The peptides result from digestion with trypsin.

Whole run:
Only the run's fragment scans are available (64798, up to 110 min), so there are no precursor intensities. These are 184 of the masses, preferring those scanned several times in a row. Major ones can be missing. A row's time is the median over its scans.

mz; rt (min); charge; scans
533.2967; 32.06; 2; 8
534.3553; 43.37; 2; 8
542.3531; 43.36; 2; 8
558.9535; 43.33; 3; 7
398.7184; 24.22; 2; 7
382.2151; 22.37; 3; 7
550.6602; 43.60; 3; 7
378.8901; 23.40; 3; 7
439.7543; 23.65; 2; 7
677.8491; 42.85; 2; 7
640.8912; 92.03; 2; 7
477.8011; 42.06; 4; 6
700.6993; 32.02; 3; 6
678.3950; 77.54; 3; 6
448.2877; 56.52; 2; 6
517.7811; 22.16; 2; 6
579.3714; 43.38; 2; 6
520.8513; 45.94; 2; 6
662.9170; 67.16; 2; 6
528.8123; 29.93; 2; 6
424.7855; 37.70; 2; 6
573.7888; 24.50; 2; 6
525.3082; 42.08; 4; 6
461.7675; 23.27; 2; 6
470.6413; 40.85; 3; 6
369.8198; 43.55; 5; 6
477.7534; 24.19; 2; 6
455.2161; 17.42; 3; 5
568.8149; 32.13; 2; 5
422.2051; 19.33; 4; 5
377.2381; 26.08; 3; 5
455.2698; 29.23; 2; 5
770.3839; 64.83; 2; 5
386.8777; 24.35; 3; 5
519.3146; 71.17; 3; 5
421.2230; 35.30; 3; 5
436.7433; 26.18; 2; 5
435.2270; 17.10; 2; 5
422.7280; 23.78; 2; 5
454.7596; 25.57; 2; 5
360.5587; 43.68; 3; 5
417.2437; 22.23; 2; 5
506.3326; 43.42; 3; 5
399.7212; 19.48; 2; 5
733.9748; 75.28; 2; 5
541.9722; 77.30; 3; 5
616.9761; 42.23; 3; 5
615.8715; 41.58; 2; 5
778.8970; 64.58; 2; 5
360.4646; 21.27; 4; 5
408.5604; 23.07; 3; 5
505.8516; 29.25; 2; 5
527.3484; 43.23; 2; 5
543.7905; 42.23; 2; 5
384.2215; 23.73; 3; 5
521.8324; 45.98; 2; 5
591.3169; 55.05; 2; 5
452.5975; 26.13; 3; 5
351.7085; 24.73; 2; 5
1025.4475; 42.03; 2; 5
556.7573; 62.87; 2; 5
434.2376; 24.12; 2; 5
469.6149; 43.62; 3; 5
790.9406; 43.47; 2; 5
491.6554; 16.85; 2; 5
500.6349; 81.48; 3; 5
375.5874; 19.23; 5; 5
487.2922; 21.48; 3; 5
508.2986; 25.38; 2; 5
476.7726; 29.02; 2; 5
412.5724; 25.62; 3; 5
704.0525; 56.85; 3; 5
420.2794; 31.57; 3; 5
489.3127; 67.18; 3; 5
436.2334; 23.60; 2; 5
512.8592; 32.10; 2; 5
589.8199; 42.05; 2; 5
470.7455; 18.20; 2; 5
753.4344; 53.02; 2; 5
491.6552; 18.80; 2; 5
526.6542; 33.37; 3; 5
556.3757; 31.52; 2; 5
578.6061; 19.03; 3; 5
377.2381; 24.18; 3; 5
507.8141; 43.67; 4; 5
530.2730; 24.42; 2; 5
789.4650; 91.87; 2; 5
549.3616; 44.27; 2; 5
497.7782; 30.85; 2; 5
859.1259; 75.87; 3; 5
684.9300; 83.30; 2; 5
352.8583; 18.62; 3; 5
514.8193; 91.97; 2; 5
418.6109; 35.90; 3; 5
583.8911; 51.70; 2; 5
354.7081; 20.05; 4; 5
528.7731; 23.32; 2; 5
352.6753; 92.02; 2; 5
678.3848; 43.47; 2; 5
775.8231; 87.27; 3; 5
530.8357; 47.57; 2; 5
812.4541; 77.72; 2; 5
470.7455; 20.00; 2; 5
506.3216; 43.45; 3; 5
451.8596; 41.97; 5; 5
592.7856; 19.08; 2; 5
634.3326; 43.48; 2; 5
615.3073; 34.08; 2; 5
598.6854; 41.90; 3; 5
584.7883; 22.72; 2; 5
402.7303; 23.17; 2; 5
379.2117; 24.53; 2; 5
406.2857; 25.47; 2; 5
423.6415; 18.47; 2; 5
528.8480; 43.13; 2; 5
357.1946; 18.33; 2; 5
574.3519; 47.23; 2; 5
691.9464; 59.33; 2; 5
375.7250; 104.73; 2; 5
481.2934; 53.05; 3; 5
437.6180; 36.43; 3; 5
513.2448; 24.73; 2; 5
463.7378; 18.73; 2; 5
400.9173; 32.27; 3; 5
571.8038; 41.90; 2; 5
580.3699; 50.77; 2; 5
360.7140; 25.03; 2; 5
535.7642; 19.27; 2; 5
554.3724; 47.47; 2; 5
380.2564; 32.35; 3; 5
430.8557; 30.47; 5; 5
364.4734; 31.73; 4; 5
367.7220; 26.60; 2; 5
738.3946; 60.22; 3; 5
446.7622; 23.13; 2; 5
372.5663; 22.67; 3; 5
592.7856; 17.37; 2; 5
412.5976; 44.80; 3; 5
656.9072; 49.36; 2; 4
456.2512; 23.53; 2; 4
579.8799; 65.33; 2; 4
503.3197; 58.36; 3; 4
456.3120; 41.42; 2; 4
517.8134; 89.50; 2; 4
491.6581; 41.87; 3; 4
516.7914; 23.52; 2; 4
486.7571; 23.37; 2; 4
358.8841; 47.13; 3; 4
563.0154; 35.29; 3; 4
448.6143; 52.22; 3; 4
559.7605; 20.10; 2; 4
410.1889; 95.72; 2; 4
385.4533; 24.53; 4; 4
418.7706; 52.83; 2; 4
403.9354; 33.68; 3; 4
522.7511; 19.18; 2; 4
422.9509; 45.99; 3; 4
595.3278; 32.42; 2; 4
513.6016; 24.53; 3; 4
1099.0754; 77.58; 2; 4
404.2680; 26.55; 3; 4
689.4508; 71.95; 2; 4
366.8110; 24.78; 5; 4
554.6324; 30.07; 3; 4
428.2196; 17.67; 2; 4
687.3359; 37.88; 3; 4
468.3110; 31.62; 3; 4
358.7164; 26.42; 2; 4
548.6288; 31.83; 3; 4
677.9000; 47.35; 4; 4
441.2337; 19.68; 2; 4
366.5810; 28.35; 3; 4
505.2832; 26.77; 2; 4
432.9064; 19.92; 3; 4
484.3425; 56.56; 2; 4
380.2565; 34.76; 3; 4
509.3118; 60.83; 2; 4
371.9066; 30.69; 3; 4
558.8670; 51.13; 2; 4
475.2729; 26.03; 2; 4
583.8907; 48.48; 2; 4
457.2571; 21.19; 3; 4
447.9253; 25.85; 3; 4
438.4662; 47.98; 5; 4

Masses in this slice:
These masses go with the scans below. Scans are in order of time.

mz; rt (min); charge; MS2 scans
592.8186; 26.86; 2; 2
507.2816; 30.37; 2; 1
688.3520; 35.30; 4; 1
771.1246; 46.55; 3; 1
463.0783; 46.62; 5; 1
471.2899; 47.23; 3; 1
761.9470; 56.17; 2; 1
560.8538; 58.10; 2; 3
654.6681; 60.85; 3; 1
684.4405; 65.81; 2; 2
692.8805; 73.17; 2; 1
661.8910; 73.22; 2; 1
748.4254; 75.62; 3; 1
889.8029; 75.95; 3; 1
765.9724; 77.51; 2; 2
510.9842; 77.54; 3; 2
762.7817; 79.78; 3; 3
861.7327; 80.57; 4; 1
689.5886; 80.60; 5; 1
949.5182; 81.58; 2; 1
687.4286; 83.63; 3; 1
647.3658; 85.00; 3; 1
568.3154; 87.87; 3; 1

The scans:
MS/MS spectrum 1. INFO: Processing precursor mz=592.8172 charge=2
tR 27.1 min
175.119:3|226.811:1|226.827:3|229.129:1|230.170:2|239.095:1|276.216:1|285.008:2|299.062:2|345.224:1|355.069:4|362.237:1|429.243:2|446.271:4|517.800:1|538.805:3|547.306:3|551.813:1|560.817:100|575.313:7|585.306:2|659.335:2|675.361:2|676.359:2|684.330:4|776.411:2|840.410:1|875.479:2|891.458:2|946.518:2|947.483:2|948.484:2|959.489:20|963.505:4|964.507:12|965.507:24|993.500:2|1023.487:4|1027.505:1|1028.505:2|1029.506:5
Fragment ions: 175.119 y1 +R; 345.224 y3 +VA; 446.271 y4 +T; 575.313 y5 +E; 676.359 y6 +T; 362.237 b1 +[+304.2071]-G; 840.410 b5; 229.129 y2-NH3; 429.243 y4-NH3; 659.335 y6-NH3; 675.361 b4-CH4SO; 776.411 b5-CH4SO; 875.479 b6-CH4SO; 946.518 b7-CH4SO; 560.817 precursor-CH4SO++
Possible peptides:
- [+304.2071]-GM[+15.9949]TETVAR, 90%

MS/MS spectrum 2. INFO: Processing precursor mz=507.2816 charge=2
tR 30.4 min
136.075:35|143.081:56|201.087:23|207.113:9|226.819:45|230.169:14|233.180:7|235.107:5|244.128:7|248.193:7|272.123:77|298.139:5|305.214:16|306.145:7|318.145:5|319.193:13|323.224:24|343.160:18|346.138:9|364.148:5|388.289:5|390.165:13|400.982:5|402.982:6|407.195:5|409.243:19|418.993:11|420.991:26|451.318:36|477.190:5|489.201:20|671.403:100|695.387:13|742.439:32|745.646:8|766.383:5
Fragment ions: 451.318 y1 +K[+304.2071]; 671.403 y3 +YG; 742.439 y4 +A; 143.081 b2 +AA; 272.123 b3 +E; 343.160 b4 +A; 244.128 a3; 201.087 int AE; 207.113 int AY-CO; 235.107 int AY; 346.138 int EAY-H2O; 364.148 int EAY; 136.075 imm. Y; 305.214 intact tag
Possible peptides:
- AAEAYGK[+304.2071], 85%
- other, 15%

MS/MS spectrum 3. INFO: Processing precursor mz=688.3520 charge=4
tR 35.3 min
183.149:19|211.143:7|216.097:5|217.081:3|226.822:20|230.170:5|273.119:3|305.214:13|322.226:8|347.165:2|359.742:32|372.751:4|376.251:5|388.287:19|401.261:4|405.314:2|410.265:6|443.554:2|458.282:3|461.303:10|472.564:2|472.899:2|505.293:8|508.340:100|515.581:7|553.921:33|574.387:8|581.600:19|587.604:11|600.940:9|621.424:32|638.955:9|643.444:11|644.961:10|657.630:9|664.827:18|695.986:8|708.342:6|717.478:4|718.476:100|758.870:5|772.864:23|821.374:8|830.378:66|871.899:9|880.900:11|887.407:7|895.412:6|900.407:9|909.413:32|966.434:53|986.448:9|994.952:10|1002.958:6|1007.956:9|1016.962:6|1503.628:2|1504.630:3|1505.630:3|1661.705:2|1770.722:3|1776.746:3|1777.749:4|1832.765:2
Fragment ions: 508.340 y2 +K[+304.2071]G; 621.424 y3 +I; 718.476 y4 +P; 359.742 y4++; 410.265 y5++ +T; 376.251 b1 +[+304.2071]-A; 505.293 b2 +E; 664.827 b9++; 443.554 b9+++; 708.342 b10++ +S; 472.564 b10+++; 772.864 b11++ +E; 515.581 b11+++; 830.378 b12++ +D; 553.921 b12+++; 880.900 b13++ +T; 587.604 b13+++; 909.413 b14++ +G; 966.434 b15++ +N; 1016.962 b16++ +T; 401.261 y5-H2O++; 458.282 y6-H2O++; 821.374 b12-H2O++; 871.899 b13-H2O++; 900.407 b14-H2O++; 1007.956 b16-H2O++; 183.149 int PI-CO; 211.143 int PI; 216.097 int QS; 217.081 int ES; 273.119 int TGN; 643.444 int PIK[+304.2071]; 305.214 intact tag; 472.899 b10+++ iso1
Possible peptides:
- [+304.2071]-AEQSHREGESEDTGNTPIK[+304.2071]G, 99%

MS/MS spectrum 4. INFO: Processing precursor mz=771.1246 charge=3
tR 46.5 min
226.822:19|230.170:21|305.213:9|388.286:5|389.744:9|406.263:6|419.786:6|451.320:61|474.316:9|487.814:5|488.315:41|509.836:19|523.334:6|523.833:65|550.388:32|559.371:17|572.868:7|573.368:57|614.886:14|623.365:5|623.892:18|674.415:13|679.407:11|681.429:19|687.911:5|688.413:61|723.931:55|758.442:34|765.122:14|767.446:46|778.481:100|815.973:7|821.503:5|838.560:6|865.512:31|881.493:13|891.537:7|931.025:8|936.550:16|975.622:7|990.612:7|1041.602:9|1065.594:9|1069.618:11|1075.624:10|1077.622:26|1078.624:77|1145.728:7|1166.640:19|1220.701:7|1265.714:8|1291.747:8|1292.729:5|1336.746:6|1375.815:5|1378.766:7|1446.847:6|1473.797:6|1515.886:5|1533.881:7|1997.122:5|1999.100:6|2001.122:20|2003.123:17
Fragment ions: 451.320 y1 +K[+304.2071]; 550.388 y2 +V; 681.429 y3 +M; 778.481 y4 +P; 389.744 y4++; 865.512 y5 +S; 936.550 y6 +A; 1065.594 y7 +E; 1166.640 y8 +T; 1265.714 y9 +V; 1336.746 y10 +A; 1473.797 y11 +H; 406.263 b1 +[+304.2071]-T; 838.560 b2 +K[+304.2071]; 419.786 b2++; 975.622 b3 +H; 488.315 b3++; 523.833 b4++ +A; 1145.728 b5 +V; 573.368 b5++; 623.892 b6++ +T; 1375.815 b7 +E; 688.413 b7++; 1446.847 b8 +A; 723.931 b8++; 1533.881 b9 +S; 767.446 b9++; 815.973 b10++ +P; 881.493 b11++ +M; 931.025 b12++ +V; 614.886 b6-H2O++; 679.407 b7-H2O++; 1515.886 b9-H2O; 758.442 b9-H2O++; 765.122 precursor-H2O+++; 305.213 intact tag
Possible peptides:
- [+304.2071]-TK[+304.2071]HAVTEASPMVK[+304.2071], 99%

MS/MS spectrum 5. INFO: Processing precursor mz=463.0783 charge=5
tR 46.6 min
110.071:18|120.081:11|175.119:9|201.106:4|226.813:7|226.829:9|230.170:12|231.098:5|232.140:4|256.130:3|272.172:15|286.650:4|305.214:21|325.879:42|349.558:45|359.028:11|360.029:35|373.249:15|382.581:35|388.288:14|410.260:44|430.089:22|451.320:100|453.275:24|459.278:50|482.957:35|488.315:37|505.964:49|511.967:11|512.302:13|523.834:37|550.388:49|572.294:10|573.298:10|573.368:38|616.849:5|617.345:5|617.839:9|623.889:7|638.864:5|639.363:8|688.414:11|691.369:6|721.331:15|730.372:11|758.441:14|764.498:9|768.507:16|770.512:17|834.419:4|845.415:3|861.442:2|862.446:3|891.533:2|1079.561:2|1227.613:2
The same neutral mass as scan 4, in a different charge state and at about the same time. The peaks in common include scan 4's b3++, b4++, b5++, b6++, b7++, y1 and y2.
Fragment ions: 451.320 y1 +K[+304.2071]; 550.388 y2 +V; 488.315 b3++ +[+304.2071]-TK[+304.2071]H; 325.879 b3+++; 523.834 b4++ +A; 349.558 b4+++; 573.368 b5++ +V; 382.581 b5+++; 623.889 b6++ +T; 688.414 b7++ +E; 459.278 b7+++; 482.957 b8+++ +A; 511.967 b9+++ +S; 758.441 b9-H2O++; 231.098 int TE; 256.130 int ASP; 110.071 imm. H; 305.214 intact tag; 512.302 b9+++ iso1
Possible peptides:
- [+304.2071]-TK[+304.2071]HAVTEASPMVK[+304.2071], 99%

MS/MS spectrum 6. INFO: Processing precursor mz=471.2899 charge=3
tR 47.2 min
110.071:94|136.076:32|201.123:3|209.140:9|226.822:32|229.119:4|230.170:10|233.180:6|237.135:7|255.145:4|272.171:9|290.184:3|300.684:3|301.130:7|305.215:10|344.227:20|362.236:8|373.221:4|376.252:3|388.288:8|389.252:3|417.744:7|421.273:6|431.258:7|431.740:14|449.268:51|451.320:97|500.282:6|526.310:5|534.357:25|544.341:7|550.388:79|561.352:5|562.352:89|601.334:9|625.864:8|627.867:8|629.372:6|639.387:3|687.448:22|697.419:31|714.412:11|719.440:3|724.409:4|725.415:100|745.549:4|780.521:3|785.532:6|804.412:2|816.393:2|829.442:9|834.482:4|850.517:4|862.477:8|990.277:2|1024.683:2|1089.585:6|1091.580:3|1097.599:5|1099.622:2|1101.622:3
Fragment ions: 451.320 y1 +K[+304.2071]; 550.388 y2 +V; 687.448 y3 +H; 344.227 y3++; 850.517 y4 +Y; 362.236 b1 +[+304.2071]-G; 449.268 b2 +S; 562.352 b3 +L; 725.415 b4 +Y; 862.477 b5 +H; 431.740 b5++; 431.258 b2-H2O; 544.341 b3-H2O; 421.273 a2; 534.357 a3; 697.419 a4; 834.482 a5; 201.123 int SL; 209.140 int HV-CO; 237.135 int HV; 301.130 int YH; 110.071 imm. H; 136.076 imm. Y; 305.215 intact tag
Possible peptides:
- [+304.2071]-GSLYHVK[+304.2071], 99%

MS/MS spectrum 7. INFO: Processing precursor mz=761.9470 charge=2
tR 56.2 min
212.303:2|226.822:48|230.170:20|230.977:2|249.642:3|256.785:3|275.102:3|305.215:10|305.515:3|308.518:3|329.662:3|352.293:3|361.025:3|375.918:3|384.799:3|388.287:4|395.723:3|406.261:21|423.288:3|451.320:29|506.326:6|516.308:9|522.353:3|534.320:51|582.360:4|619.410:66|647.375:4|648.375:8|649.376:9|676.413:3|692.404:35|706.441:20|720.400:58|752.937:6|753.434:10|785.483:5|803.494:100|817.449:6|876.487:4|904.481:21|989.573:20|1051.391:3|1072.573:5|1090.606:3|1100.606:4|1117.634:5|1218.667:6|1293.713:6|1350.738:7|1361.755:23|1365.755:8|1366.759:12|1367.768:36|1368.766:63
Fragment ions: 451.320 y1 +K[+304.2071]; 522.353 y2 +A; 619.410 y3 +P; 706.441 y4 +S; 803.494 y5 +P; 989.573 y6 +W; 1117.634 y7 +Q; 406.261 b1 +[+304.2071]-T; 534.320 b2 +Q; 720.400 b3 +W; 817.449 b4 +P; 904.481 b5 +S; 1072.573 b7 +PA; 785.483 y5-H2O; 1100.606 y7-NH3; 516.308 b2-H2O; 506.326 a2; 692.404 a3; 876.487 a5; 752.937 precursor-H2O++; 753.434 precursor-NH3++; 305.215 intact tag
Possible peptides:
- [+304.2071]-TQWPSPAK[+304.2071], 99%

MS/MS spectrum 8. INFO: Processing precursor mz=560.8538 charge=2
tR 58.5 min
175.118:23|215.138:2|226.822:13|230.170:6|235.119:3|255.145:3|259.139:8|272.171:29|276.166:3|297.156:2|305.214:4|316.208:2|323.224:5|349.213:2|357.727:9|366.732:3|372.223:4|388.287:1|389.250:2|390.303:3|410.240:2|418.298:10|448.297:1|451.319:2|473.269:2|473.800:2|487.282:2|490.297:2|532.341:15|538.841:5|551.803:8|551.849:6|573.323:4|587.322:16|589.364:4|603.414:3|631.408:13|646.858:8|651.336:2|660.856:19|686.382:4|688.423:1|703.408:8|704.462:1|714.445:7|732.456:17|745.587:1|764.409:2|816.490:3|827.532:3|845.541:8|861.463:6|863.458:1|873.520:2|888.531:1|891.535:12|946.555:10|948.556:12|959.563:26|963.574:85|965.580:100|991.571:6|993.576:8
Fragment ions: 175.118 y1 +R; 276.166 y2 +T; 389.250 y3 +L; 490.297 y4 +T; 589.364 y5 +V; 703.408 y6 +N; 418.298 b1 +[+304.2071]-L; 532.341 b2 +N; 631.408 b3 +V; 732.456 b4 +T; 845.541 b5 +L; 259.139 y2-NH3; 372.223 y3-NH3; 473.269 y4-NH3; 686.382 y6-NH3; 714.445 b4-H2O; 827.532 b5-H2O; 390.303 a1; 603.414 a3; 704.462 a4; 551.849 precursor-H2O++; 305.214 intact tag
Possible peptides:
- [+304.2071]-LNVTLTR, 99%

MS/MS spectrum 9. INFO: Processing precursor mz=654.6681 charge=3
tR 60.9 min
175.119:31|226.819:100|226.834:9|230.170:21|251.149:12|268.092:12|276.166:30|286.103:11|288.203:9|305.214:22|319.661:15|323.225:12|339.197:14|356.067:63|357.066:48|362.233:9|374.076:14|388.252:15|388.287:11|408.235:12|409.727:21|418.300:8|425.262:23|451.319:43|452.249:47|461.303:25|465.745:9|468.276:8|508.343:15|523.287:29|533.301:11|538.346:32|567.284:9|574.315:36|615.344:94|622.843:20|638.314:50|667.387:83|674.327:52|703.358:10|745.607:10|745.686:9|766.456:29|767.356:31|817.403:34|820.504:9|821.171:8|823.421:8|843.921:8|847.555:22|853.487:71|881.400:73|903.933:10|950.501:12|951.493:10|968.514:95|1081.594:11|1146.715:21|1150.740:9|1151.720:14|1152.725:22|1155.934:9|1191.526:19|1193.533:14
Fragment ions: 175.119 y1 +R; 288.203 y2 +L; 425.262 y3 +H; 538.346 y4 +I; 667.387 y5 +E; 766.456 y6 +V; 853.487 y7 +S; 968.514 y8 +D; 1081.594 y9 +L; 452.249 b1 +[+304.2071]-M[+15.9949]; 523.287 b2 +A; 638.314 b3 +D; 767.356 b4 +E; 881.400 b5 +N; 408.235 y3-NH3; 950.501 y8-H2O; 951.493 y8-NH3; 574.315 b3-CH4SO; 703.358 b4-CH4SO; 817.403 b5-CH4SO; 305.214 intact tag
Possible peptides:
- [+304.2071]-M[+15.9949]ADENLDSVEIHLR, 99%

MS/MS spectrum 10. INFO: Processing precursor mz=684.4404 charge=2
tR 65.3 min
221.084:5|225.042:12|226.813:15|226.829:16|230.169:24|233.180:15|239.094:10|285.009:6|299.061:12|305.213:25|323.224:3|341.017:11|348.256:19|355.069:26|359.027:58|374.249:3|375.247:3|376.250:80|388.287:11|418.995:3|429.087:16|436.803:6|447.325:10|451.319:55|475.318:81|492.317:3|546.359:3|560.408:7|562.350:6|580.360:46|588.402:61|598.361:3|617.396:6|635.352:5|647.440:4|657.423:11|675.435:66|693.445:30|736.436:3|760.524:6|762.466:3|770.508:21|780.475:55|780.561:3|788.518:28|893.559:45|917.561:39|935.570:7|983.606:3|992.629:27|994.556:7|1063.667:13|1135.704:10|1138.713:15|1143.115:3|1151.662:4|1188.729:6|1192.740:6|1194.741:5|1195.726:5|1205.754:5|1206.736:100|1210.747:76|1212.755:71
Fragment ions: 451.319 y1 +K[+304.2071]; 580.360 y2 +E; 693.445 y3 +I; 780.475 y4 +S; 893.559 y5 +L; 992.629 y6 +V; 376.250 b1 +[+304.2071]-A; 475.318 b2 +V; 588.402 b3 +L; 675.435 b4 +S; 788.518 b5 +I; 917.561 b6 +E; 562.350 y2-H2O; 762.466 y4-H2O; 657.423 b4-H2O; 770.508 b5-H2O; 348.256 a1; 447.325 a2; 560.408 a3; 647.440 a4; 760.524 a5; 305.213 intact tag
Possible peptides:
- [+304.2071]-AVLSIEK[+304.2071], 95%

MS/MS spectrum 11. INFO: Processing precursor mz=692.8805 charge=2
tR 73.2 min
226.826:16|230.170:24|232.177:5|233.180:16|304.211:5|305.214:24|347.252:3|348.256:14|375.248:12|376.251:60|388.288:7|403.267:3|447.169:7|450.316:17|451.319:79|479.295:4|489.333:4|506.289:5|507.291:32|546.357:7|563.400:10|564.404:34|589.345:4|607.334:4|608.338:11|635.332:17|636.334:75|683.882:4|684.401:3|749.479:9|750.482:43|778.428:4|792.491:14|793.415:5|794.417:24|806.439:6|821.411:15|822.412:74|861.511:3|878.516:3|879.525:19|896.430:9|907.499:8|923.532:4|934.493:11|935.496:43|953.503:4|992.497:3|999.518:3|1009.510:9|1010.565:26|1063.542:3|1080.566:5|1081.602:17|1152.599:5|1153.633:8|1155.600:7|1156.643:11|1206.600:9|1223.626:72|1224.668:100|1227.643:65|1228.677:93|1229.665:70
Fragment ions: 896.430 y8; 1009.510 y9 +L; 376.251 b1 +[+304.2071]-A; 489.333 b2 +L; 546.357 b3 +G; 792.491 b5 +FV; 923.532 b6 +M; 1081.602 b8 +AS; 348.256 a1; 683.882 precursor-H2O++; 305.214 intact tag
Possible peptides:
- [+304.2071]-ALGFVMASER, 90%

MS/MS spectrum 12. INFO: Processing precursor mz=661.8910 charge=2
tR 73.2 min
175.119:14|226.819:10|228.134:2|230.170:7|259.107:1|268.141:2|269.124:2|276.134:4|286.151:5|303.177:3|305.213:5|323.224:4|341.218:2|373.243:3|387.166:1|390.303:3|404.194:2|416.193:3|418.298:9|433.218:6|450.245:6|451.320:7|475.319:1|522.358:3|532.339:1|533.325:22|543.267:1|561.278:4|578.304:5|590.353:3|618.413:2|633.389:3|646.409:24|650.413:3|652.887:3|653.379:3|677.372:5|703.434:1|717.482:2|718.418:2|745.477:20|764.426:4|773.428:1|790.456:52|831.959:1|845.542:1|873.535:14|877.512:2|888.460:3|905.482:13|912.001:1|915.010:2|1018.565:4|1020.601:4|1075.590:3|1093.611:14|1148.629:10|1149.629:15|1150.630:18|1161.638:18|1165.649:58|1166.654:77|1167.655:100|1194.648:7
Fragment ions: 175.119 y1 +R; 303.177 y2 +Q; 450.245 y3 +F; 578.304 y4 +Q; 677.372 y5 +V; 790.456 y6 +L; 905.482 y7 +D; 418.298 b1 +[+304.2071]-L; 533.325 b2 +D; 646.409 b3 +L; 745.477 b4 +V; 873.535 b5 +Q; 1020.601 b6 +F; 286.151 y2-NH3; 433.218 y3-NH3; 561.278 y4-NH3; 773.428 y6-NH3; 888.460 y7-NH3; 390.303 a1; 618.413 a3; 717.482 a4; 845.542 a5; 652.887 precursor-H2O++; 653.379 precursor-NH3++; 341.218 int LVQ; 404.194 int QFQ; 305.213 intact tag
Possible peptides:
- [+304.2071]-LDLVQFQR, 99%

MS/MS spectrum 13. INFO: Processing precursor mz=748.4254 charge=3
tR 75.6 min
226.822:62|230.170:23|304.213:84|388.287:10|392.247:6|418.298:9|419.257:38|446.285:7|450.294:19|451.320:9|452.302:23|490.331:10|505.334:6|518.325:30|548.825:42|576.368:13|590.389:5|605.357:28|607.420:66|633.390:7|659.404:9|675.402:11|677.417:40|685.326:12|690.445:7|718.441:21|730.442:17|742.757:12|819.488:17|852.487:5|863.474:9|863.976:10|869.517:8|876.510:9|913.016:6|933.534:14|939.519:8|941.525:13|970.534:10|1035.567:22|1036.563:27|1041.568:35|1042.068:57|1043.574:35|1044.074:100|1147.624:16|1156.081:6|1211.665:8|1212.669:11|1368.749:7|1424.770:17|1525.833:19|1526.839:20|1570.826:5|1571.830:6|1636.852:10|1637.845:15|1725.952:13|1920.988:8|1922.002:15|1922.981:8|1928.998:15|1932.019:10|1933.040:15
Fragment ions: 607.420 y2 +K[+304.2071]R; 304.213 y2++; 869.517 y4 +FD; 548.825 y6++ +NL; 1211.665 y7 +D; 1424.770 y10 +GGV; 1525.833 y11 +T; 1725.952 y13 +SL; 863.474 y13++; 913.016 y14++ +V; 419.257 b1 +[+304.2071]-N; 518.325 b2 +V; 605.357 b3 +S; 718.441 b4 +L; 819.488 b5 +T; 876.510 b6 +G; 933.534 b7 +G; 1147.624 b9 +VD; 1636.852 b13; 590.389 y2-NH3; 852.487 y4-NH3; 490.331 a2; 690.445 a4; 742.757 precursor-NH3+++; 863.976 y13++ iso1; 1212.669 y7 iso1; 1526.839 y11 iso1; 1637.845 b13 iso1
Possible peptides:
- [+304.2071]-NVSLTGGVDNLFDK[+304.2071]R, 99%

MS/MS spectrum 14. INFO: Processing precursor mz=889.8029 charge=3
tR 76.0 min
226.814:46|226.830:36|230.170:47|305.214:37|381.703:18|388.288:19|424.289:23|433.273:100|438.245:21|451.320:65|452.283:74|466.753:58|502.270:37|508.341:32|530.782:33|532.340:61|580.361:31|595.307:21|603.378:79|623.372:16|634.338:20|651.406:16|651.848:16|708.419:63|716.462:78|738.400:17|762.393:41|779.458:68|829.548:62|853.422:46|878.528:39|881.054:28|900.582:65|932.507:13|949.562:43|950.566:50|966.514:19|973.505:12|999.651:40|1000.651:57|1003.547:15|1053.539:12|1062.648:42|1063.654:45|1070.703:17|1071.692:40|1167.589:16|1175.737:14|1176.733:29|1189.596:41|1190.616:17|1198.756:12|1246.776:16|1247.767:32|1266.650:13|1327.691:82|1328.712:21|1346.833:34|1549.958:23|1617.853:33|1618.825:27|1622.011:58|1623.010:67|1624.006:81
Fragment ions: 451.320 y1 +K[+304.2071]; 508.341 y2 +G; 623.372 y3 +D; 738.400 y4 +D; 853.422 y5 +D; 966.514 y6 +I; 1053.539 y7 +S; 1167.589 y8 +N; 1266.650 y9 +V; 634.338 b3 +[+304.2071]-EAE; 762.393 b4 +Q; 932.507 b6 +LG; 1003.547 b7 +A; 1189.596 b9 +GE; 305.214 intact tag
Possible peptides:
- [+304.2071]-EAEQLGAGEIVVNSIDDDGK[+304.2071], 99%
Apparently also in the isolation window: [+304.2071]-QVAILAVAGAEK[+304.2071], charge 2, m/z 889.55; its peaks: 532.340 b2; 580.361 y2; 603.378 b3; 708.419 y4; 716.462 b4; 779.458 y5; 829.548 b5; 878.528 y6; 900.582 b6; 949.562 y7; 999.651 b7; 1062.648 y8; 1175.737 y9; 1198.756 b10; 1246.776 y10

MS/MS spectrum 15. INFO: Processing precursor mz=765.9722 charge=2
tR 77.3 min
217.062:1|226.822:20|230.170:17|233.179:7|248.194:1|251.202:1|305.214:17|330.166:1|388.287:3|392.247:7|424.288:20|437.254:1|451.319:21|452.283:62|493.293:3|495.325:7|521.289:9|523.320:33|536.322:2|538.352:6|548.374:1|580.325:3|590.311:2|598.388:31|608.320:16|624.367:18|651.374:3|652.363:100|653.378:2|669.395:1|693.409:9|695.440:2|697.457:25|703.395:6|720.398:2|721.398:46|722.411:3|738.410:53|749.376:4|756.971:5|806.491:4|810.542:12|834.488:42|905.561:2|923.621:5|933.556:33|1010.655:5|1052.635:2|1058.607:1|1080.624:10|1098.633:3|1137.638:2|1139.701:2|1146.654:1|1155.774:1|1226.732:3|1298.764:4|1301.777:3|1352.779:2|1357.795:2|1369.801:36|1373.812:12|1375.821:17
Fragment ions: 451.319 y1 +K[+304.2071]; 598.388 y2 +F; 697.457 y3 +V; 810.542 y4 +I; 923.621 y5 +L; 1010.655 y6 +S; 1139.701 y7 +E; 392.247 b1 +[+304.2071]-S; 521.289 b2 +E; 608.320 b3 +S; 721.398 b4 +L; 834.488 b5 +I; 933.556 b6 +V; 1080.624 b7 +F; 590.311 b3-H2O; 703.395 b4-H2O; 493.293 a2; 580.325 a3; 693.409 a4; 806.491 a5; 905.561 a6; 1052.635 a7; 756.971 precursor-H2O++; 330.166 int ESL; 305.214 intact tag
Possible peptides:
- [+304.2071]-SESLIVFK[+304.2071], 99%

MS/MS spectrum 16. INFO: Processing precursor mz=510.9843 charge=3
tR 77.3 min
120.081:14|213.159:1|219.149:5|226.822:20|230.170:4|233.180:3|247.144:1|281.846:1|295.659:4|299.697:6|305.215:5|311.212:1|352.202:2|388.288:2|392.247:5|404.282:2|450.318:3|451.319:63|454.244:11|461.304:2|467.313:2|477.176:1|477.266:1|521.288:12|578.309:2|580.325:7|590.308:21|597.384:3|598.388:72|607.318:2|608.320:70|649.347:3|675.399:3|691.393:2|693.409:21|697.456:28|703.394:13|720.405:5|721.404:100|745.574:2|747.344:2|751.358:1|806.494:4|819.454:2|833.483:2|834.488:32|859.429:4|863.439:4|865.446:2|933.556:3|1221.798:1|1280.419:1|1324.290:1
Same neutral mass as scan 15, in a different charge state and at about the same time. Shared peaks include that scan's b2, b3, b4, b5, b6, y1, y2 and y3.
Fragment ions: 451.319 y1 +K[+304.2071]; 598.388 y2 +F; 299.697 y2++; 697.456 y3 +V; 392.247 b1 +[+304.2071]-S; 521.288 b2 +E; 608.320 b3 +S; 721.404 b4 +L; 834.488 b5 +I; 933.556 b6 +V; 590.308 b3-H2O; 703.394 b4-H2O; 580.325 a3; 693.409 a4; 806.494 a5; 213.159 int IV; 219.149 int VF-CO; 247.144 int VF; 120.081 imm. F; 305.215 intact tag
Possible peptides:
- [+304.2071]-SESLIVFK[+304.2071], 99%

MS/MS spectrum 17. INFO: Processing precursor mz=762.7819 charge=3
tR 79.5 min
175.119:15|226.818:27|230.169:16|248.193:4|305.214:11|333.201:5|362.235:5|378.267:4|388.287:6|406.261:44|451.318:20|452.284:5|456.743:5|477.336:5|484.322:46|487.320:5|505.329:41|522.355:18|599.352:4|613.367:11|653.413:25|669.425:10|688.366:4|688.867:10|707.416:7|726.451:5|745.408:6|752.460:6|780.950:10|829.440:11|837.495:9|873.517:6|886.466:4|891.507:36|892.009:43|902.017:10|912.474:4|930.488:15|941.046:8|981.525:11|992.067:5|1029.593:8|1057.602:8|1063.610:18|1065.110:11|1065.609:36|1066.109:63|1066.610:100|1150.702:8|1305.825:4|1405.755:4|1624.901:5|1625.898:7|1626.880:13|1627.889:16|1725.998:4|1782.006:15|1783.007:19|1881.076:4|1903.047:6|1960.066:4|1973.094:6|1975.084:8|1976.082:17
Fragment ions: 175.119 y1 +R; 484.322 y4 +PVL; 613.367 y5 +E; 726.451 y6 +I; 873.517 y7 +F; 1305.825 y8 +K[+304.2071]; 653.413 y8++; 1782.006 y12; 891.507 y12++; 1881.076 y13 +V; 941.046 y13++; 406.261 b1 +[+304.2071]-T; 505.329 b2 +V; 981.525 b6; 707.416 b7++ +K[+304.2071]; 780.950 b8++ +F; 837.495 b9++ +I; 902.017 b10++ +E; 487.320 b2-H2O; 378.267 a1; 477.336 a2; 305.214 intact tag; 892.009 y12++ iso1; 1783.007 y12 iso1
Possible peptides:
- [+304.2071]-TVPTYDK[+304.2071]FIEPVLR, 99%

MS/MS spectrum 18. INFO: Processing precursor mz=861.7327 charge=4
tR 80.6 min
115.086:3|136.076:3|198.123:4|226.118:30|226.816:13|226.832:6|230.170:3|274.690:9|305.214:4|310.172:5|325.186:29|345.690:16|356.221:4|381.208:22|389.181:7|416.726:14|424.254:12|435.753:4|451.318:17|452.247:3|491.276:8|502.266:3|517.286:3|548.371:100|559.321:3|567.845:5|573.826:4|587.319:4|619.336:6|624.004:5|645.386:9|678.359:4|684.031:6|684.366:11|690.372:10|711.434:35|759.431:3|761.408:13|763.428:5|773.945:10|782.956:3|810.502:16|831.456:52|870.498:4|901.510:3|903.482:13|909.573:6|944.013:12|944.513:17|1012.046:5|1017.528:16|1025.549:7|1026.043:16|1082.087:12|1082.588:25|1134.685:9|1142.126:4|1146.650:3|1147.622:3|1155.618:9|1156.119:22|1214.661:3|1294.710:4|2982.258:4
Fragment ions: 451.318 y1 +K[+304.2071]; 548.371 y2 +P; 274.690 y2++; 711.434 y3 +Y; 356.221 y3++; 810.502 y4 +V; 909.573 y5 +V; 1134.685 y7 +PQ; 567.845 y7++; 491.276 b2 +[+304.2071]-AD; 619.336 b3 +Q; 690.372 b4 +A; 761.408 b5 +A; 903.482 b7 +AA; 1017.528 b8 +N; 773.945 b10++ +PK[+304.2071]; 831.456 b11++ +D; 944.013 b13++ +PQ; 1025.549 b14++ +Y; 1082.087 b15++ +L; 1155.618 b16++ +F; 198.123 int PQ-CO; 226.118 int PQ; 325.186 int PQV; 389.181 int PQY; 424.254 int PQVV; 502.266 int PQYL; 587.319 int PQVVY; 645.386 int PK[+304.2071]D; 684.366 int PQVVYP; 759.431 int NPK[+304.2071]D; 870.498 int PK[+304.2071]DPQ; 136.076 imm. Y; 305.214 intact tag; 944.513 b13++ iso1; 1026.043 b14++ iso1; 1082.588 b15++ iso1; 1156.119 b16++ iso1
Possible peptides:
- [+304.2071]-ADQAAAANPK[+304.2071]DPQYLFPQVVYPK[+304.2071], 99%

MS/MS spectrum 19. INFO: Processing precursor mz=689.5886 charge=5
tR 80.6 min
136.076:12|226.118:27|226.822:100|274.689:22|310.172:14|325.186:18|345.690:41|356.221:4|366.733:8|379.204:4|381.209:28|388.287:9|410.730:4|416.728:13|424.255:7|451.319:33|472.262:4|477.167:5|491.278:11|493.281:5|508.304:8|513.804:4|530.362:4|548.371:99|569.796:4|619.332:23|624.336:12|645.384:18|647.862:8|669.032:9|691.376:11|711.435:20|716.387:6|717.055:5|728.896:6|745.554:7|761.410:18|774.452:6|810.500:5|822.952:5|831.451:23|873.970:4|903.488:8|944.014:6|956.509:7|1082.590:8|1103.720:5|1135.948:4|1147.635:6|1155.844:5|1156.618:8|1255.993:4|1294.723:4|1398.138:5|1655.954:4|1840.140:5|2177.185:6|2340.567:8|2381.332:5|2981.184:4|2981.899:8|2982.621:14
Same neutral mass as scan 18, at another charge and at about the same time. The peaks in common include scan 18's b11++, b13++, y1, y2, y2++, y3, y3++ and y4.
Fragment ions: 451.319 y1 +K[+304.2071]; 548.371 y2 +P; 274.689 y2++; 711.435 y3 +Y; 356.221 y3++; 810.500 y4 +V; 491.278 b2 +[+304.2071]-AD; 619.332 b3 +Q; 761.410 b5 +AA; 903.488 b7 +AA; 831.451 b11++; 944.014 b13++ +PQ; 530.362 y2-H2O; 822.952 b11-NH3++; 325.186 int PQV; 424.255 int PQVV; 645.384 int PK[+304.2071]D; 136.076 imm. Y
Possible peptides:
- [+304.2071]-ADQAAAANPK[+304.2071]DPQYLFPQVVYPK[+304.2071], 90%

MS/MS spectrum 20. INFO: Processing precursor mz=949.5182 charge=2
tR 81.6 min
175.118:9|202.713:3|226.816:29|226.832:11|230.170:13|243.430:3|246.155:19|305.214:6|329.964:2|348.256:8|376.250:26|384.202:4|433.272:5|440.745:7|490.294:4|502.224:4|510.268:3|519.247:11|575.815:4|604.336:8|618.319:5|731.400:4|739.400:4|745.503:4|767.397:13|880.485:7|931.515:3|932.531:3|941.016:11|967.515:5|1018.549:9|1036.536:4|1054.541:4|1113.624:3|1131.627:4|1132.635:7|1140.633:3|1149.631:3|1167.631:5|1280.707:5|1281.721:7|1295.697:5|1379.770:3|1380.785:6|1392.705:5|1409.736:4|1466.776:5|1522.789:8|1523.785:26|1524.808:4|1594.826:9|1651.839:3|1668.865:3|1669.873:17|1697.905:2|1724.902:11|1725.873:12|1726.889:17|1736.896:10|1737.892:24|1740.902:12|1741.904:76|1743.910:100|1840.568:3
Fragment ions: 175.118 y1 +R; 246.155 y2 +A; 519.247 y5 +GSE; 618.319 y6 +V; 731.400 y7 +L; 931.515 y9 +SL; 1018.549 y10 +S; 1131.627 y11 +L; 1522.789 y15; 376.250 b1 +[+304.2071]-A; 433.272 b2 +G; 490.294 b3 +G; 604.336 b4 +N; 767.397 b5 +Y; 880.485 b6 +L; 967.515 b7 +S; 1054.541 b8 +S; 1167.631 b9 +L; 1280.707 b10 +L; 1379.770 b11 +V; 502.224 y5-NH3; 1113.624 y11-H2O; 1036.536 b8-H2O; 1149.631 b9-H2O; 348.256 a1; 739.400 a5; 941.016 precursor-NH3++; 305.214 intact tag
Possible peptides:
- [+304.2071]-AGGNYLSSLLVGSEAR, 99%

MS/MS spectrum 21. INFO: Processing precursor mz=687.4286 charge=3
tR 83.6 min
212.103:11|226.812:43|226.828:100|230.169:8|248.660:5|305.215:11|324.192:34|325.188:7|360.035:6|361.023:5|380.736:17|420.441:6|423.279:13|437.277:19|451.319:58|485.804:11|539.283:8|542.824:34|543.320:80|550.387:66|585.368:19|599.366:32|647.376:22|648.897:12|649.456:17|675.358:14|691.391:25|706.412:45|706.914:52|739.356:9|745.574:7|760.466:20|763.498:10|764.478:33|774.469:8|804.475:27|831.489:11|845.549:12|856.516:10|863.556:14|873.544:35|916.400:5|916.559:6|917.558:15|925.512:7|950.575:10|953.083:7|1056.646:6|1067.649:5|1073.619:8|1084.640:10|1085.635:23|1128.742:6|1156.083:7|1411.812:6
Fragment ions: 451.319 y1 +K[+304.2071]; 550.387 y2 +V; 649.456 y3 +V; 764.478 y4 +N[+0.9840]; 863.556 y5 +V; 647.376 b3 +[+304.2071]-RAD; 324.192 b3++; 760.466 b4 +L; 380.736 b4++; 873.544 b5 +I; 437.277 b5++; 485.804 b6++ +P; 1084.640 b7 +N; 542.824 b7++; 599.366 b8++ +L; 648.897 b9++ +V; 1411.812 b10 +N[+0.9840]; 706.412 b10++; 856.516 b5-NH3; 845.549 a5; 1056.646 a7; 212.103 int PN; 325.188 int IPN; 539.283 int PNLVN[+0.9840]; 305.215 intact tag; 706.914 b10++ iso1
Possible peptides:
- [+304.2071]-RADLIPNLVN[+0.9840]VVK[+304.2071], 99%

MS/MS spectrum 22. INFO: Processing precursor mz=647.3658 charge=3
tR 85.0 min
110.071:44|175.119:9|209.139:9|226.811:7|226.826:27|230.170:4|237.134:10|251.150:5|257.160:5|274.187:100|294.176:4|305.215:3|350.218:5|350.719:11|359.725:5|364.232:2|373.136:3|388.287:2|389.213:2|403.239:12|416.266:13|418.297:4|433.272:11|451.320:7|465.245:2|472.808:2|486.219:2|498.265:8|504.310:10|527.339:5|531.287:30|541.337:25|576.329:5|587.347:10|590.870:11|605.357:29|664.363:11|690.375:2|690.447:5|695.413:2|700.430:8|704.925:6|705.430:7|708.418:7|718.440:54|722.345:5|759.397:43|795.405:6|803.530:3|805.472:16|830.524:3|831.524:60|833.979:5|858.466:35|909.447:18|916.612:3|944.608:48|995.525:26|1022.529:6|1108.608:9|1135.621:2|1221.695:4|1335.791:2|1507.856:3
Fragment ions: 451.320 y1 +K[+304.2071]; 708.418 y4 +GAE; 805.472 y5 +P; 403.239 y5++; 418.297 b1 +[+304.2071]-I; 664.363 b3 +MD; 795.405 b4 +M; 909.447 b5 +N; 1022.529 b6 +L; 1135.621 b7 +L; 305.215 intact tag
Possible peptides:
- [+304.2071]-IMDMNLLPGAEK[+304.2071], 90%
Apparently also in the isolation window: [+304.2071]-QATLLLHVIDAADVR, charge 3, m/z 647.05; its peaks: 175.119 y1; 274.187 y2; 389.213 y3; 504.310 b2; 531.287 y5; 605.357 b3; 718.440 b4; 759.397 y7; 831.524 b5; 858.466 y8; 944.608 b6; 995.525 y9; 1108.608 y10; 1221.695 y11

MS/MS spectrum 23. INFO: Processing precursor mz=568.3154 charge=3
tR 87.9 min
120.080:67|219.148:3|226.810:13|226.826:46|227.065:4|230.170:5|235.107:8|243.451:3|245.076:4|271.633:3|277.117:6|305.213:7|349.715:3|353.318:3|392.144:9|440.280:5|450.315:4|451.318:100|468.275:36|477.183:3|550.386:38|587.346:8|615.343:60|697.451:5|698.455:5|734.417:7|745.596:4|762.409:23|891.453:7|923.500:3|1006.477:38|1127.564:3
Fragment ions: 451.318 y1 +K[+304.2071]; 550.386 y2 +V; 697.451 y3 +F; 468.275 b1 +[+304.2071]-Y; 615.343 b2 +F; 762.409 b3 +F; 891.453 b4 +E; 1006.477 b5 +D; 440.280 a1; 587.346 a2; 734.417 a3; 227.065 int ED-H2O; 245.076 int ED; 277.117 int FE; 392.144 int FED; 120.080 imm. F; 305.213 intact tag
Possible peptides:
- [+304.2071]-YFFEDFVK[+304.2071], 99%

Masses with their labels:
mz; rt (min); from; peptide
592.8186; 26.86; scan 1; [+304.2071]-GM[+15.9949]TETVAR
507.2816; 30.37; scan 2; AAEAYGK[+304.2071]
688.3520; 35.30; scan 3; [+304.2071]-AEQSHREGESEDTGNTPIK[+304.2071]G
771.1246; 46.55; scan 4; [+304.2071]-TK[+304.2071]HAVTEASPMVK[+304.2071]
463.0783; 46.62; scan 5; [+304.2071]-TK[+304.2071]HAVTEASPMVK[+304.2071]
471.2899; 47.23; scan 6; [+304.2071]-GSLYHVK[+304.2071]
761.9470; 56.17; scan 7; [+304.2071]-TQWPSPAK[+304.2071]
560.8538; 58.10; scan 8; [+304.2071]-LNVTLTR
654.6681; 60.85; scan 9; [+304.2071]-M[+15.9949]ADENLDSVEIHLR
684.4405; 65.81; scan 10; [+304.2071]-AVLSIEK[+304.2071]
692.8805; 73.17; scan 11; [+304.2071]-ALGFVMASER
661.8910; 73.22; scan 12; [+304.2071]-LDLVQFQR
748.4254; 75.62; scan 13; [+304.2071]-NVSLTGGVDNLFDK[+304.2071]R
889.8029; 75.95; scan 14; [+304.2071]-EAEQLGAGEIVVNSIDDDGK[+304.2071]
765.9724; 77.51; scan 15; [+304.2071]-SESLIVFK[+304.2071]
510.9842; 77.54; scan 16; [+304.2071]-SESLIVFK[+304.2071]
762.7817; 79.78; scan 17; [+304.2071]-TVPTYDK[+304.2071]FIEPVLR
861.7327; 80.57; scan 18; [+304.2071]-ADQAAAANPK[+304.2071]DPQYLFPQVVYPK[+304.2071]
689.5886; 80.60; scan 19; [+304.2071]-ADQAAAANPK[+304.2071]DPQYLFPQVVYPK[+304.2071]
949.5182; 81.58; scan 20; [+304.2071]-AGGNYLSSLLVGSEAR
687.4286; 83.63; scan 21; [+304.2071]-RADLIPNLVN[+0.9840]VVK[+304.2071]
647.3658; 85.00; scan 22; [+304.2071]-IMDMNLLPGAEK[+304.2071]
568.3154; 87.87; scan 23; [+304.2071]-YFFEDFVK[+304.2071]